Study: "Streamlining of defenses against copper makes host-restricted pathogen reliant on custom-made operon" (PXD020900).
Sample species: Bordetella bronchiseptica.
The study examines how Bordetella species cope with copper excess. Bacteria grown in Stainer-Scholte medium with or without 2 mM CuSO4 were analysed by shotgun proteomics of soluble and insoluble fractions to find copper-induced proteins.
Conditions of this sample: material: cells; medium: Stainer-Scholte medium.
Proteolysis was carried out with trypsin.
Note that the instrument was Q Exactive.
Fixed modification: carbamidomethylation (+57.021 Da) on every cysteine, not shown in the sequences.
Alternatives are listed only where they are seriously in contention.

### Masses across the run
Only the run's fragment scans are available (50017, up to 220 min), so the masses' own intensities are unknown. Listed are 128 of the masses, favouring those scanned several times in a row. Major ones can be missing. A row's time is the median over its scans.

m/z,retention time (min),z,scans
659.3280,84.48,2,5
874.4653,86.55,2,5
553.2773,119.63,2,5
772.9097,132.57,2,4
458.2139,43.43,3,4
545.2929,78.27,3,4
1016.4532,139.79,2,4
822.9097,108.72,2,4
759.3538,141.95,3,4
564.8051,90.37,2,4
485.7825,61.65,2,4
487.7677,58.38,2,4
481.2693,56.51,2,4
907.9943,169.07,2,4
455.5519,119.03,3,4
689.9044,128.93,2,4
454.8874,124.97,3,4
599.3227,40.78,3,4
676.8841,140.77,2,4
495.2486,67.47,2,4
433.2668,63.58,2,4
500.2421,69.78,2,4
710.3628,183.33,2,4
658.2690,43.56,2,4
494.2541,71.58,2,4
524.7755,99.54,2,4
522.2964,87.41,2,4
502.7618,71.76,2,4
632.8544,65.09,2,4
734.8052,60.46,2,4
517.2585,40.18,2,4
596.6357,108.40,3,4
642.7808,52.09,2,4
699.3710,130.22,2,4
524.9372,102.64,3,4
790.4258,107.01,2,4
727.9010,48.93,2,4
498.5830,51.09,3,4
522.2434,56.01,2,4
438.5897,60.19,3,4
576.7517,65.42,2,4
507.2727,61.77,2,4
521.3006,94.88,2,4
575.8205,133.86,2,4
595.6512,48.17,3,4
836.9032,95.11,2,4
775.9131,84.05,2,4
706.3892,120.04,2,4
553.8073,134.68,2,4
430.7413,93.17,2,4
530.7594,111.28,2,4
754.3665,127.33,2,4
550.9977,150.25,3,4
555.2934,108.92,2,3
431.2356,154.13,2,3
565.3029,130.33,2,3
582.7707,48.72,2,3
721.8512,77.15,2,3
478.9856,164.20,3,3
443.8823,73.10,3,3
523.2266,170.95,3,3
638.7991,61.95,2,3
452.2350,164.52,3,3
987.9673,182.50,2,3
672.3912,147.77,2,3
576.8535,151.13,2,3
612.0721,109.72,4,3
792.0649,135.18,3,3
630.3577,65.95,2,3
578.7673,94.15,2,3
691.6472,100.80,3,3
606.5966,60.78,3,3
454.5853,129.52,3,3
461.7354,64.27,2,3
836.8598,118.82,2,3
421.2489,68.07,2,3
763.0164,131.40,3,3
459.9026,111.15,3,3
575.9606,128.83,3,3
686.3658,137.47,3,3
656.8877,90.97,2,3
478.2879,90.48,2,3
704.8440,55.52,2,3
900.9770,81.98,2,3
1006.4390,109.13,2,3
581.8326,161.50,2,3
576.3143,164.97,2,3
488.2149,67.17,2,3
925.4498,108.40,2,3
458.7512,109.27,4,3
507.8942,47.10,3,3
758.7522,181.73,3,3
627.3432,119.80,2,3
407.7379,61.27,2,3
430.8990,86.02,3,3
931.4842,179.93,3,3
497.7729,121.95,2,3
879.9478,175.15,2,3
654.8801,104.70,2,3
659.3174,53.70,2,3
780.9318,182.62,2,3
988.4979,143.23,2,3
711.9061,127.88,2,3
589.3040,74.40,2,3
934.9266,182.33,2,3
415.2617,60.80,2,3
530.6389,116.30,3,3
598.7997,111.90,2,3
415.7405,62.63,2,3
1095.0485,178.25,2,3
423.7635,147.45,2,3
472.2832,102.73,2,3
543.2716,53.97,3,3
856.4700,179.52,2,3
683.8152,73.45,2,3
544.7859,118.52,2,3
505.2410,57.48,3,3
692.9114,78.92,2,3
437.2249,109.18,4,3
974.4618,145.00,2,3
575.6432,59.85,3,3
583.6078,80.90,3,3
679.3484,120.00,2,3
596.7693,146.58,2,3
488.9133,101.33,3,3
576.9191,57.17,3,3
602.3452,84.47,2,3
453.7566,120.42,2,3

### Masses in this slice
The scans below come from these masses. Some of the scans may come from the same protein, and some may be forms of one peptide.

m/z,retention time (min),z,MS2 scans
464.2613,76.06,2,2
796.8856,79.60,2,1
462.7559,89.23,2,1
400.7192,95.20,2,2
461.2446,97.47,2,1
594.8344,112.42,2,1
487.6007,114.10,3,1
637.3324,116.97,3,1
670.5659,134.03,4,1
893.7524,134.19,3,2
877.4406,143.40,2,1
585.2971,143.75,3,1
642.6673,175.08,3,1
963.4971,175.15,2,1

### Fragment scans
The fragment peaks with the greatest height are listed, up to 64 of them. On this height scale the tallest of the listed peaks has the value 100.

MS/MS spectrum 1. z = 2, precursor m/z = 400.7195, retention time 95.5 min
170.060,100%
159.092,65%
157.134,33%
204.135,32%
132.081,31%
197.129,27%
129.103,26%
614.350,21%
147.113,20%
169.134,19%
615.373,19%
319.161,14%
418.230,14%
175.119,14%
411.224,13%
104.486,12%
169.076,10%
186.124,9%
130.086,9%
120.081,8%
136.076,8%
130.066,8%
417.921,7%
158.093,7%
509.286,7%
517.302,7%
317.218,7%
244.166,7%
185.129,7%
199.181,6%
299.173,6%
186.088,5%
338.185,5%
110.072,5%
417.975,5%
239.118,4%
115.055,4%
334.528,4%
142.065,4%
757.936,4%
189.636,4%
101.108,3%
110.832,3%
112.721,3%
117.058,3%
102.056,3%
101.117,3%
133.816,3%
Call: WPVVDGK
Chance of being right: 99%
Alternatives: none in contention
From: Periplasmic nitrate reductase (napA, Q7WIQ1)
Labelled peaks: [(101.108, "imm K"), (129.103, "y1-H2O"), (130.086, "y1-NH3"), (147.113, "y1"), (159.092, "imm W"), (186.124, "y2-H2O"), (204.135, "y2"), (319.161, "y3"), (411.224, "internal PVVD"), (418.230, "y4"), (517.302, "y5"), (614.350, "y6")]

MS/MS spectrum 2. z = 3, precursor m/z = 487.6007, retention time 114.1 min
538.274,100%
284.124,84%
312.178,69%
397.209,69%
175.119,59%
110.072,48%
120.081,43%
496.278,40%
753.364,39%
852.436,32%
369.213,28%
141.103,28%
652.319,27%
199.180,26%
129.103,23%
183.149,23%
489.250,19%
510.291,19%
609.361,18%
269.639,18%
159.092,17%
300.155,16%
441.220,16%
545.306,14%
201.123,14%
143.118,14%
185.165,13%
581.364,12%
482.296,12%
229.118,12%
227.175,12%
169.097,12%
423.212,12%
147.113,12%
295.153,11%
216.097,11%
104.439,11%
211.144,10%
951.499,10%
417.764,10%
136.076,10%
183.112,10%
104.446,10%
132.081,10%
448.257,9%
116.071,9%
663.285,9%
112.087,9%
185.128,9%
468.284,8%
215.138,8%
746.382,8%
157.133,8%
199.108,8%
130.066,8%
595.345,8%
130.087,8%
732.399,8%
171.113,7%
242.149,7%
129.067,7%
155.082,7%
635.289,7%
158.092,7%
Call: LPADLVVTNPEHR
Chance of being right: 99%
Alternatives: none in contention
From: Periplasmic nitrate reductase (napA, Q7WIQ1)
Labelled peaks: [(110.072, "imm H"), (112.087, "imm R-NH3"), (141.103, "internal PA-CO"), (158.092, "y1-NH3"), (169.097, "internal PA"), (175.119, "y1"), (183.112, "internal VT-H2O"), (183.149, "a2"), (201.123, "internal VT"), (211.144, "b2"), (216.097, "internal TN"), (229.118, "internal DL"), (269.639, "y4++"), (284.124, "internal PAD"), (295.153, "y2-NH3"), (300.155, "internal ADL"), (312.178, "y2"), (369.213, "a4"), (397.209, "b4"), (423.212, "y3-H2O"), (441.220, "y3"), (482.296, "a5"), (496.278, "internal PADLV"), (510.291, "b5"), (538.274, "y4"), (581.364, "a6"), (595.345, "internal PADLVV"), (609.361, "b6"), (635.289, "y5-NH3"), (652.319, "y5"), (753.364, "y6"), (852.436, "y7"), (951.499, "y8")]

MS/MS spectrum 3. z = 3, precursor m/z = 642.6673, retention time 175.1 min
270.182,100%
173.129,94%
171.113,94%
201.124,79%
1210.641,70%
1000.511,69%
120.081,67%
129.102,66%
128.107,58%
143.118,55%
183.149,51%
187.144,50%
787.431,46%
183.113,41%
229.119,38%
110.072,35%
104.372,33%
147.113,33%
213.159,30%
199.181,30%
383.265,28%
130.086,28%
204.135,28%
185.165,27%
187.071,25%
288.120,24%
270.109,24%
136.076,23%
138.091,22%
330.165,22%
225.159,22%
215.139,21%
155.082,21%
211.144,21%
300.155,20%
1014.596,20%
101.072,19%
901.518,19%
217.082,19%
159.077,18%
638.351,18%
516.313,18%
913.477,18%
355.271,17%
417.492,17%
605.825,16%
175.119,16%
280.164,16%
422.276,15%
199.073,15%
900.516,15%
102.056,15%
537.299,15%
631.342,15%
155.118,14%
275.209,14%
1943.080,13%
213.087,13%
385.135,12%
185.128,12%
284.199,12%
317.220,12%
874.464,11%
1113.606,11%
Call: VTLDATDPISFQTDFKK
Chance of being right: 99%
Alternatives: none in contention
From: Periplasmic nitrate reductase (napA, Q7WIQ1)
Labelled peaks: [(101.072, "imm Q"), (120.081, "imm F"), (129.102, "y1-H2O"), (130.086, "y1-NH3"), (147.113, "y1"), (173.129, "a2"), (183.113, "b2-H2O"), (201.124, "b2"), (270.109, "internal DAT-H2O"), (275.209, "y2"), (288.120, "internal DAT"), (300.155, "internal LDA"), (330.165, "internal TLD"), (422.276, "y3"), (537.299, "y4"), (605.825, "y10++"), (638.351, "y5"), (913.477, "y7"), (1000.511, "y8"), (1113.606, "y9"), (1210.641, "y10")]
Likely co-fragmented peptide: AVVLIGVDGAAIGK (2+), giving b2 171.113, y2 204.135, b3 270.182, y3 317.220, b4 383.265, y6 516.313, y7 631.342, y9 787.431, y10 900.516

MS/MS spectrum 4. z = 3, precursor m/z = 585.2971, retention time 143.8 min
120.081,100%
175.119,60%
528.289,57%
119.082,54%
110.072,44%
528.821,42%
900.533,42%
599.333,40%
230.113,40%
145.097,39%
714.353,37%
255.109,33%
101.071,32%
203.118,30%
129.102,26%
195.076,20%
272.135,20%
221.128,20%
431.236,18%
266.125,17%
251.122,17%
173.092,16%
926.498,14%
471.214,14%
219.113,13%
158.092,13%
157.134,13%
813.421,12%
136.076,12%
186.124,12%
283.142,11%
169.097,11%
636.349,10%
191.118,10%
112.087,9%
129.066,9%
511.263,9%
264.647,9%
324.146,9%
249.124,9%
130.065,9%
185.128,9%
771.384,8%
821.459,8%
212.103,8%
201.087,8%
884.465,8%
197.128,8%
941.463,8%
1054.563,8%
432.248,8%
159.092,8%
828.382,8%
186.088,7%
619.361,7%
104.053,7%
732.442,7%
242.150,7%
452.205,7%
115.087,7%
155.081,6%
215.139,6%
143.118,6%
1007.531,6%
Call: TQFWHQLVDAPGQAR
Chance of being right: 99%
Alternatives: none in contention
From: Periplasmic nitrate reductase (napA, Q7WIQ1)
Labelled peaks: [(101.071, "imm Q"), (110.072, "imm H"), (112.087, "imm R-NH3"), (120.081, "imm F"), (155.081, "internal PG"), (158.092, "y1-NH3"), (159.092, "imm W"), (169.097, "internal AP"), (175.119, "y1"), (186.088, "internal GQ"), (212.103, "b2-H2O"), (230.113, "b2"), (242.150, "internal QL"), (264.647, "y5++"), (266.125, "internal HQ"), (283.142, "internal PGQ"), (324.146, "internal WH"), (431.236, "y4"), (452.205, "internal WHQ"), (471.214, "internal FWH"), (511.263, "y5-NH3"), (528.289, "y5"), (714.353, "y7"), (813.421, "y8"), (828.382, "b6"), (926.498, "y9"), (941.463, "b7"), (1054.563, "y10")]

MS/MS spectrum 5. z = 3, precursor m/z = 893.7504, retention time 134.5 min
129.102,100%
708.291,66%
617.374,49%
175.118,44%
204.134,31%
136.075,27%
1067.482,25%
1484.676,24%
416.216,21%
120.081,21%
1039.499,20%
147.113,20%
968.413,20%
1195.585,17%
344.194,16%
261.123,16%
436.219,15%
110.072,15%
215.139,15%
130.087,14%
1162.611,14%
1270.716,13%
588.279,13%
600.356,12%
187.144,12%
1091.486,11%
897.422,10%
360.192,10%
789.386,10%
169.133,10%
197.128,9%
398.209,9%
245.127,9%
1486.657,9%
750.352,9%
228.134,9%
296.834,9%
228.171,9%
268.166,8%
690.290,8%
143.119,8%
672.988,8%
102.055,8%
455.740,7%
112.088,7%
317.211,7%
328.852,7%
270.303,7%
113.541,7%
Call: YREGSDPYVKPGTGFQFYGNPDGK
Chance of being right: 90%
Alternatives: none in contention
From: Periplasmic nitrate reductase (napA, Q7WIQ1)
Labelled peaks: [(102.055, "imm E"), (112.088, "imm R-NH3"), (120.081, "imm F"), (129.102, "y1-H2O"), (130.087, "y1-NH3"), (136.075, "imm Y"), (147.113, "y1"), (204.134, "y2"), (360.192, "internal PYV"), (398.209, "y4-H2O"), (416.216, "y4"), (588.279, "internal PGTGFQ"), (690.290, "b6-H2O"), (708.291, "b6"), (750.352, "y7"), (897.422, "y8"), (968.413, "b8"), (1067.482, "b9"), (1195.585, "b10"), (1484.676, "y14")]

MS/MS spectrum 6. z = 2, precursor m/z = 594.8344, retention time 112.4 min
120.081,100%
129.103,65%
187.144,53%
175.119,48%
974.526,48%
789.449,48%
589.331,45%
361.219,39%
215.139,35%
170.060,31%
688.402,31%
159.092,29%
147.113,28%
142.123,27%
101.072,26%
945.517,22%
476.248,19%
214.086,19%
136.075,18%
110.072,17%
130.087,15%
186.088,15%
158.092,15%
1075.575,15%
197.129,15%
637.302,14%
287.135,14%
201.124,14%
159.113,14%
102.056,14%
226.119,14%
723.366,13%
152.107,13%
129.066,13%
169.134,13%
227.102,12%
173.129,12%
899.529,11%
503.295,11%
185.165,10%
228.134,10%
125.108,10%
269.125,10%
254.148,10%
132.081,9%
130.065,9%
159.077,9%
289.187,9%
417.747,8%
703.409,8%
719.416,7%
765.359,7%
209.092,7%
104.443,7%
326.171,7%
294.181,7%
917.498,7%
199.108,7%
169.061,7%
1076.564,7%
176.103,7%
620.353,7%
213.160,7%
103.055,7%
Call: LTGQTVIDSVR
Chance of being right: 99%
Alternatives: none in contention
From: 2,5-diketo-D-gluconic acid reductase B (dkgB, A0ABR4RJ69)
Labelled peaks: [(101.072, "imm Q"), (158.092, "y1-NH3"), (175.119, "y1"), (187.144, "a2"), (197.129, "b2-H2O"), (215.139, "b2"), (254.148, "b3-H2O"), (269.125, "internal TGQ-H2O"), (287.135, "internal TGQ"), (361.219, "y3"), (476.248, "y4"), (589.331, "y5"), (688.402, "y6"), (789.449, "y7"), (917.498, "y8"), (974.526, "y9"), (1075.575, "y10")]

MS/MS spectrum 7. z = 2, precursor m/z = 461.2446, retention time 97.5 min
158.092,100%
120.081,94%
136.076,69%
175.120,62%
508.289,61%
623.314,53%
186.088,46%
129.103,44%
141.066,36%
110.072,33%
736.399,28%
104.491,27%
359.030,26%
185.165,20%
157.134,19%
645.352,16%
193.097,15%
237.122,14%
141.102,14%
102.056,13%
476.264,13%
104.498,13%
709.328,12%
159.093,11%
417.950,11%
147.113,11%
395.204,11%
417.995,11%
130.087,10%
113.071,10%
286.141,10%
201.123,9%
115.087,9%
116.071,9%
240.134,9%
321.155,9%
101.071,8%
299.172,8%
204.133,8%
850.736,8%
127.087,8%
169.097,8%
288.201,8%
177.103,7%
Call: NAIDLGYR
Chance of being right: 99%
Alternatives: none in contention
From: 2,5-diketo-D-gluconic acid reductase B (dkgB, A0ABR4RJ69)
Labelled peaks: [(136.076, "imm Y"), (158.092, "a2"), (175.120, "y1"), (186.088, "b2"), (286.141, "internal DLG"), (299.172, "b3"), (321.155, "y2-NH3"), (395.204, "y3"), (508.289, "y4"), (623.314, "y5"), (736.399, "y6")]

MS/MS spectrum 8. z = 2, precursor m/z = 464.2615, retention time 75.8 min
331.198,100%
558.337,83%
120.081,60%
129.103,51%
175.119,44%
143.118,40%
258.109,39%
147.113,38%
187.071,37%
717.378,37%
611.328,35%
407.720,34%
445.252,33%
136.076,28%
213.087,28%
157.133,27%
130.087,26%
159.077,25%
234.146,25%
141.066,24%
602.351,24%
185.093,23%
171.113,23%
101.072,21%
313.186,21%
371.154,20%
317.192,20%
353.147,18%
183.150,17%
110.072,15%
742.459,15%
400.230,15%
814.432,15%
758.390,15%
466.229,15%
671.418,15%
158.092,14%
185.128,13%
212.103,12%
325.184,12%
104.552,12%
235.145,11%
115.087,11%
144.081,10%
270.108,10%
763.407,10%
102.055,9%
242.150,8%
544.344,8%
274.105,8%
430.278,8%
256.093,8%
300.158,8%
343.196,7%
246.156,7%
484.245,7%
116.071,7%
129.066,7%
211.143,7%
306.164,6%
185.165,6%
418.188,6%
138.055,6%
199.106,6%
Call: LPDGTIPSK
Chance of being right: 99%
Alternatives: none in contention
From: Periplasmic nitrate reductase (napA, Q7WIQ1)
Labelled peaks: [(129.103, "y1-H2O"), (130.087, "y1-NH3"), (147.113, "y1"), (183.150, "a2"), (211.143, "b2"), (234.146, "y2"), (256.093, "internal DGT-H2O"), (270.108, "internal PDG"), (274.105, "internal DGT"), (313.186, "y3-H2O"), (331.198, "y3"), (371.154, "internal PDGT"), (407.720, "y8++"), (466.229, "b5-H2O"), (484.245, "b5"), (602.351, "y6"), (717.378, "y7"), (763.407, "b8-H2O"), (814.432, "y8")]

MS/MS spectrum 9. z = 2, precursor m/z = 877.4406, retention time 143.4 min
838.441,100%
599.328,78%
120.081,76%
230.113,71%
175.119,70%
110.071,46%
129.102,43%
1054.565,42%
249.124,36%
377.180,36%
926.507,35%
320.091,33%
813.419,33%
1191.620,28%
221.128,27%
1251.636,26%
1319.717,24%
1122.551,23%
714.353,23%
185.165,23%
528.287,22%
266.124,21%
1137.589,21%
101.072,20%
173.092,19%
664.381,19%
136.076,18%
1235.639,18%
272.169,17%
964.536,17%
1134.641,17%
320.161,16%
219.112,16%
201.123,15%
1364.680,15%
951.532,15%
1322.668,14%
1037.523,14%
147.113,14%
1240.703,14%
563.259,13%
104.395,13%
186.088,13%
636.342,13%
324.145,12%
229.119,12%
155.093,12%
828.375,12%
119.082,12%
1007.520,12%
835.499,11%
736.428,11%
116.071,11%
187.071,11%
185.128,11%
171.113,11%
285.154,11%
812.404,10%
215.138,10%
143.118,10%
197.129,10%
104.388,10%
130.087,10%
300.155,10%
Same neutral mass as scan 4, at another charge and at about the same time. The peaks in common include that scan's b2, b6, y1, y5, y7, y8, y9 and y10.
Call: TQFWHQLVDAPGQAR
Chance of being right: 99%
Alternatives: none in contention
From: Periplasmic nitrate reductase (napA, Q7WIQ1)
Labelled peaks: [(101.072, "imm Q"), (110.071, "imm H"), (120.081, "imm F"), (175.119, "y1"), (186.088, "internal GQ"), (187.071, "internal DA"), (230.113, "b2"), (266.124, "internal HQ"), (324.145, "internal WH"), (377.180, "b3"), (528.287, "y5"), (563.259, "b4"), (599.328, "y6"), (714.353, "y7"), (813.419, "y8"), (828.375, "b6"), (926.507, "y9"), (1037.523, "y10-NH3"), (1054.565, "y10"), (1191.620, "y11")]
Likely co-fragmented peptide: GDM(+15.99)LANGELPPEAATPR (2+), giving y2 272.169, b3 320.091, y8 838.441, y11 1137.589, y12 1251.636, y13 1322.668

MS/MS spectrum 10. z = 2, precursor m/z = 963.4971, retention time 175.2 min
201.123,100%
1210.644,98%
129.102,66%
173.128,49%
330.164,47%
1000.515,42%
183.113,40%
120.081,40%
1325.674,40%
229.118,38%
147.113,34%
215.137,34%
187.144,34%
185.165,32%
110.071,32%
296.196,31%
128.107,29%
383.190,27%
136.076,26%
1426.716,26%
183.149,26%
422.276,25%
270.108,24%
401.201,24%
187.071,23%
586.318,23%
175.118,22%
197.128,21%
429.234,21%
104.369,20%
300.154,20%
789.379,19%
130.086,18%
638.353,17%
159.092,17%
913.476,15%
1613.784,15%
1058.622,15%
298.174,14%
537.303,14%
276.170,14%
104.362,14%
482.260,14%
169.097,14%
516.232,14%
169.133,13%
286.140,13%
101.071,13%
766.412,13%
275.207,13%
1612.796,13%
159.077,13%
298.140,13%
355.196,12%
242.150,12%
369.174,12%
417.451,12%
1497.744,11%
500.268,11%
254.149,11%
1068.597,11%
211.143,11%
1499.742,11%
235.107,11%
Same neutral mass as scan 3, at another charge and at about the same time. The peaks in common include scan 3's y1, y2, y3, y4, y5, y7, y8 and y10.
Call: VTLDATDPISFQTDFKK
Chance of being right: 99%
Alternatives: none in contention
From: Periplasmic nitrate reductase (napA, Q7WIQ1)
Labelled peaks: [(101.071, "imm Q"), (120.081, "imm F"), (129.102, "y1-H2O"), (130.086, "y1-NH3"), (147.113, "y1"), (159.077, "internal DA-CO"), (173.128, "a2"), (183.113, "b2-H2O"), (183.149, "internal PI-CO"), (187.071, "internal DA"), (187.144, "internal TL-CO"), (197.128, "internal TL-H2O"), (201.123, "b2"), (211.143, "internal PI"), (215.137, "internal TL"), (229.118, "internal LD"), (235.107, "internal SF"), (275.207, "y2"), (276.170, "internal FK"), (296.196, "b3-H2O"), (298.174, "internal PIS"), (300.154, "internal LDA"), (330.164, "internal TLD"), (401.201, "internal TLDA"), (422.276, "y3"), (429.234, "b4"), (482.260, "b5-H2O"), (500.268, "b5"), (537.303, "y4"), (638.353, "y5"), (766.412, "y6"), (913.476, "y7"), (1000.515, "y8"), (1210.644, "y10"), (1325.674, "y11"), (1426.716, "y12"), (1497.744, "y13"), (1612.796, "y14")]

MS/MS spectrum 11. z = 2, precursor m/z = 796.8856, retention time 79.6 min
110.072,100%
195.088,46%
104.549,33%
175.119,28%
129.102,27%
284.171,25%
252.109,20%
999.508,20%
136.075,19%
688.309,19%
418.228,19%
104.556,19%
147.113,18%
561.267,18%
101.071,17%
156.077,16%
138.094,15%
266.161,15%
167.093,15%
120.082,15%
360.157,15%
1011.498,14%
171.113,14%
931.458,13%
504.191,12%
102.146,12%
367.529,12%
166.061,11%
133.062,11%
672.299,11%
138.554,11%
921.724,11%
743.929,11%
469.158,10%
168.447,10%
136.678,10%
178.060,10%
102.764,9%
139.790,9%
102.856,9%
Call: GHGHDLAPFDVYHK
Chance of being right: 90%
Alternatives: none in contention
From: Periplasmic nitrate reductase (napA, Q7WIQ1)
Labelled peaks: [(110.072, "imm H"), (120.082, "imm F"), (129.102, "y1-H2O"), (136.075, "imm Y"), (147.113, "y1"), (167.093, "a2"), (195.088, "b2"), (252.109, "b3"), (266.161, "y2-H2O"), (284.171, "y2"), (360.157, "internal PFD"), (504.191, "b5"), (688.309, "b7")]

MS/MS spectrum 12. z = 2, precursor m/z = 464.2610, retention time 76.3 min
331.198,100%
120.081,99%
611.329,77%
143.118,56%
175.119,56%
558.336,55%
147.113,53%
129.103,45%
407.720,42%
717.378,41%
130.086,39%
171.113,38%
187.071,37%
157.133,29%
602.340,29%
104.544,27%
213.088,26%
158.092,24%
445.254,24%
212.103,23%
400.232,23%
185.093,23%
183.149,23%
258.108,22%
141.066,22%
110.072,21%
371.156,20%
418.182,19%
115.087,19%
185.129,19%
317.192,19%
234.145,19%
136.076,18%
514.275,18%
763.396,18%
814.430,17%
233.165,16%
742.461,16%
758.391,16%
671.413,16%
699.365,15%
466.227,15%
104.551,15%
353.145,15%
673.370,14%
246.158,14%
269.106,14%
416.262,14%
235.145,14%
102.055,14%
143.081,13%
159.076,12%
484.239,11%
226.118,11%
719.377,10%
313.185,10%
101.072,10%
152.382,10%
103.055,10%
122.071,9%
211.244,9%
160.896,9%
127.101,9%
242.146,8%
Same precursor as scan 8. Shared peaks include that scan's b5, y1, y2, y3, y7, y8 and y8++.
Call: LPDGTIPSK
Chance of being right: 99%
Alternatives: none in contention
From: Periplasmic nitrate reductase (napA, Q7WIQ1)
Labelled peaks: [(129.103, "y1-H2O"), (130.086, "y1-NH3"), (147.113, "y1"), (183.149, "a2"), (234.145, "y2"), (313.185, "y3-H2O"), (331.198, "y3"), (371.156, "internal PDGT"), (407.720, "y8++"), (466.227, "b5-H2O"), (484.239, "b5"), (699.365, "y7-H2O"), (717.378, "y7"), (763.396, "b8-H2O"), (814.430, "y8")]

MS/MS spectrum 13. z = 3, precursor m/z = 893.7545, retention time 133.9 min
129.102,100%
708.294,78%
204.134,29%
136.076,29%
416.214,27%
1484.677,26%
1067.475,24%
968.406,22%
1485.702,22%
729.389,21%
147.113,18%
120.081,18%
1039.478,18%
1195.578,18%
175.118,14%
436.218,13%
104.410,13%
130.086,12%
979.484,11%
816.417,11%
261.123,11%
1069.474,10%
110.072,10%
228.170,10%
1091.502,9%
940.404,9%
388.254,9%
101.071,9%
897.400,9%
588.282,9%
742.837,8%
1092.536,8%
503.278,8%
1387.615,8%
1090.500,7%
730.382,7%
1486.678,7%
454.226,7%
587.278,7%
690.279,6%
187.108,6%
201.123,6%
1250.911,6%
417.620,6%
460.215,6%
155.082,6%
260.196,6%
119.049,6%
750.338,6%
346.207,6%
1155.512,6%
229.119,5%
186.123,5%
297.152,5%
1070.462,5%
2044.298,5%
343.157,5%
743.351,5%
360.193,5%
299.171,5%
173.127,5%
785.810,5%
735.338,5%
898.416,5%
Same precursor as scan 5. The peaks in common include that scan's b8, b9, b10, y1, y2, y4, y7 and y14.
Call: YREGSDPYVKPGTGFQFYGNPDGK
Chance of being right: 90%
Alternatives: none in contention
From: Periplasmic nitrate reductase (napA, Q7WIQ1)
Labelled peaks: [(101.071, "imm Q"), (120.081, "imm F"), (129.102, "y1-H2O"), (130.086, "y1-NH3"), (136.076, "imm Y"), (147.113, "y1"), (155.082, "internal PG"), (186.123, "y2-H2O"), (187.108, "y2-NH3"), (204.134, "y2"), (228.170, "internal VK"), (261.123, "internal PY"), (360.193, "internal PYV"), (416.214, "y4"), (460.215, "internal PGTGF"), (587.278, "y6"), (690.279, "b6-H2O"), (708.294, "b6"), (742.837, "y14++"), (750.338, "y7"), (897.400, "y8"), (968.406, "b8"), (1039.478, "a9"), (1067.475, "b9"), (1155.512, "y10-NH3"), (1195.578, "b10"), (1387.615, "y13"), (1484.677, "y14")]

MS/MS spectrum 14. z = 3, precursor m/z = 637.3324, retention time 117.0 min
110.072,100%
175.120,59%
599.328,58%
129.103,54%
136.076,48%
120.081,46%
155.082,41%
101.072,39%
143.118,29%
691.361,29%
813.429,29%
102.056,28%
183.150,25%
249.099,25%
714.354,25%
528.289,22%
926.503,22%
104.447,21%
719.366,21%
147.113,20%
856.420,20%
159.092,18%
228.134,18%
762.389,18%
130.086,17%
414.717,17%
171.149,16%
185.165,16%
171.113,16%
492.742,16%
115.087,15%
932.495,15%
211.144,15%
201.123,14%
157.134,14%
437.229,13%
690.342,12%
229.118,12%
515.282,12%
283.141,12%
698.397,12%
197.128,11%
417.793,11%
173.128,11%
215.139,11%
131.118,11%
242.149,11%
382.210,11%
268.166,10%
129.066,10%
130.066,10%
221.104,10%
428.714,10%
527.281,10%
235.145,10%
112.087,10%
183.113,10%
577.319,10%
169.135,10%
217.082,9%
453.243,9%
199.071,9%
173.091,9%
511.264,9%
Relative to scan 4, this peptide measures about 156.11 Da heavier. Recurring here: scan 4's y1, y5, y7, y8 and y9.
Call: RTQFWHQLVDAPGQAR
Chance of being right: 99%
Alternatives: none in contention
From: Periplasmic nitrate reductase (napA, Q7WIQ1)
Labelled peaks: [(101.072, "imm Q"), (110.072, "imm H"), (112.087, "imm R-NH3"), (120.081, "imm F"), (159.092, "imm W"), (175.120, "y1"), (283.141, "internal PGQ"), (428.714, "b6++"), (492.742, "b7++"), (511.264, "y5-NH3"), (515.282, "b4-H2O"), (528.289, "y5"), (599.328, "y6"), (714.354, "y7"), (719.366, "b5"), (813.429, "y8"), (856.420, "b6"), (926.503, "y9")]

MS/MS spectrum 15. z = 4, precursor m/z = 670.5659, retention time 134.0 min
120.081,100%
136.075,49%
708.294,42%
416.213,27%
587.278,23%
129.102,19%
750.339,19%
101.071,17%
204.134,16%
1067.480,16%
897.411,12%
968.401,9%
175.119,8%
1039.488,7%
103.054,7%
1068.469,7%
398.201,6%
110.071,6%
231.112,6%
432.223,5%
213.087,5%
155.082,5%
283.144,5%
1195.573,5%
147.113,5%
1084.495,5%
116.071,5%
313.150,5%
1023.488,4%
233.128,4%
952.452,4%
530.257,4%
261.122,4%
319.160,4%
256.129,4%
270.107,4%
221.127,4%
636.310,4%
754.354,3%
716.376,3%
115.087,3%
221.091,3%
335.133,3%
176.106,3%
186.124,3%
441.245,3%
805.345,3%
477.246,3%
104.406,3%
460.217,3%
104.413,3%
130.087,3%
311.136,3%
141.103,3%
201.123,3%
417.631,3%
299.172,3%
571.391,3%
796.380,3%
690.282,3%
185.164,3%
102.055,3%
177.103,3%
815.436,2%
Same neutral mass as scan 5, in a different charge state and at about the same time. The peaks in common include that scan's b8, b9, b10, y1, y2, y4, y7 and y8.
Call: YREGSDPYVKPGTGFQFYGNPDGK
Chance of being right: 99%
Alternatives: none in contention
From: Periplasmic nitrate reductase (napA, Q7WIQ1)
Labelled peaks: [(101.071, "imm Q"), (102.055, "imm E"), (120.081, "imm F"), (129.102, "y1-H2O"), (130.087, "y1-NH3"), (136.075, "imm Y"), (147.113, "y1"), (155.082, "internal PG"), (186.124, "y2-H2O"), (204.134, "y2"), (213.087, "internal DP"), (221.091, "internal YG"), (233.128, "internal PY-CO"), (256.129, "internal PGT"), (261.122, "internal PY"), (270.107, "internal PDG"), (313.150, "internal PGTG"), (319.160, "y3"), (335.133, "internal YGN"), (398.201, "y4-H2O"), (416.213, "y4"), (460.217, "internal PGTGF"), (530.257, "y5"), (587.278, "y6"), (690.282, "b6-H2O"), (708.294, "b6"), (750.339, "y7"), (754.354, "b14++"), (805.345, "b7"), (897.411, "y8"), (968.401, "b8"), (1039.488, "a9"), (1067.480, "b9"), (1195.573, "b10")]

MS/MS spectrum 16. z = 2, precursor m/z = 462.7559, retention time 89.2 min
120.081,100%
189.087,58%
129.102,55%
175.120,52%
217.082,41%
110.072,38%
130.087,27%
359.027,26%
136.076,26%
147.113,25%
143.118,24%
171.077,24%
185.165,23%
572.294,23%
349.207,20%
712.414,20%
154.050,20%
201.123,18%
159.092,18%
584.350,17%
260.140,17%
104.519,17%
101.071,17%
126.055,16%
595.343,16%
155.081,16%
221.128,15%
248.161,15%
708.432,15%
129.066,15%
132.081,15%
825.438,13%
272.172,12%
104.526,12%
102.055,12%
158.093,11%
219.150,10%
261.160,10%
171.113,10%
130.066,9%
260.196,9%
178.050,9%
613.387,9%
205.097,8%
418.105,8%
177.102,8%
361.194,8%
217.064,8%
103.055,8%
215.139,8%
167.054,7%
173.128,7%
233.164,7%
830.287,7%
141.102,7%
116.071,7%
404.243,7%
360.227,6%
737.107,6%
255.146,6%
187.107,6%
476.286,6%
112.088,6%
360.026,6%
Call: SELFVTTK
Chance of being right: 99%
Alternatives: none in contention
From: 2,5-diketo-D-gluconic acid reductase B (dkgB, A0ABR4RJ69)
Labelled peaks: [(102.055, "imm E"), (120.081, "imm F"), (129.102, "y1-H2O"), (130.087, "y1-NH3"), (147.113, "y1"), (189.087, "a2"), (217.082, "b2"), (248.161, "y2"), (349.207, "y3"), (360.227, "internal LFV"), (595.343, "y5"), (708.432, "y6")]

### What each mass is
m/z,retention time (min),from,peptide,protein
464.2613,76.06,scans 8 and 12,LPDGTIPSK,napA
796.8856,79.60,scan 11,GHGHDLAPFDVYHK,napA
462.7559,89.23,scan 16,SELFVTTK,dkgB
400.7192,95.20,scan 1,WPVVDGK,napA
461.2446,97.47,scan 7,NAIDLGYR,dkgB
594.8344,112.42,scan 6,LTGQTVIDSVR,dkgB
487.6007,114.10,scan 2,LPADLVVTNPEHR,napA
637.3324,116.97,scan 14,RTQFWHQLVDAPGQAR,napA
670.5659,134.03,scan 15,YREGSDPYVKPGTGFQFYGNPDGK,napA
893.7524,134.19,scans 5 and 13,YREGSDPYVKPGTGFQFYGNPDGK,napA
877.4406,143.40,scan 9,TQFWHQLVDAPGQAR,napA
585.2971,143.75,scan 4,TQFWHQLVDAPGQAR,napA
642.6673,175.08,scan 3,VTLDATDPISFQTDFKK,napA
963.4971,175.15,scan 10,VTLDATDPISFQTDFKK,napA

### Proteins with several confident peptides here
- Scans 1, 2, 3, 4, 5, 8, 9, 10, 11, 12, 13, 14 and 15: 8 peptides of Periplasmic nitrate reductase (napA, Q7WIQ1). These scans cover residues 428-440, 449-457, 542-557, 640-653, 659-665, 671-694 and 805-821 of its 829 residues.
- Scans 6, 7 and 16: 3 peptides of 2,5-diketo-D-gluconic acid reductase B (dkgB, A0ABR4RJ69). These scans cover residues 13-31 and 57-64 of its 267 residues.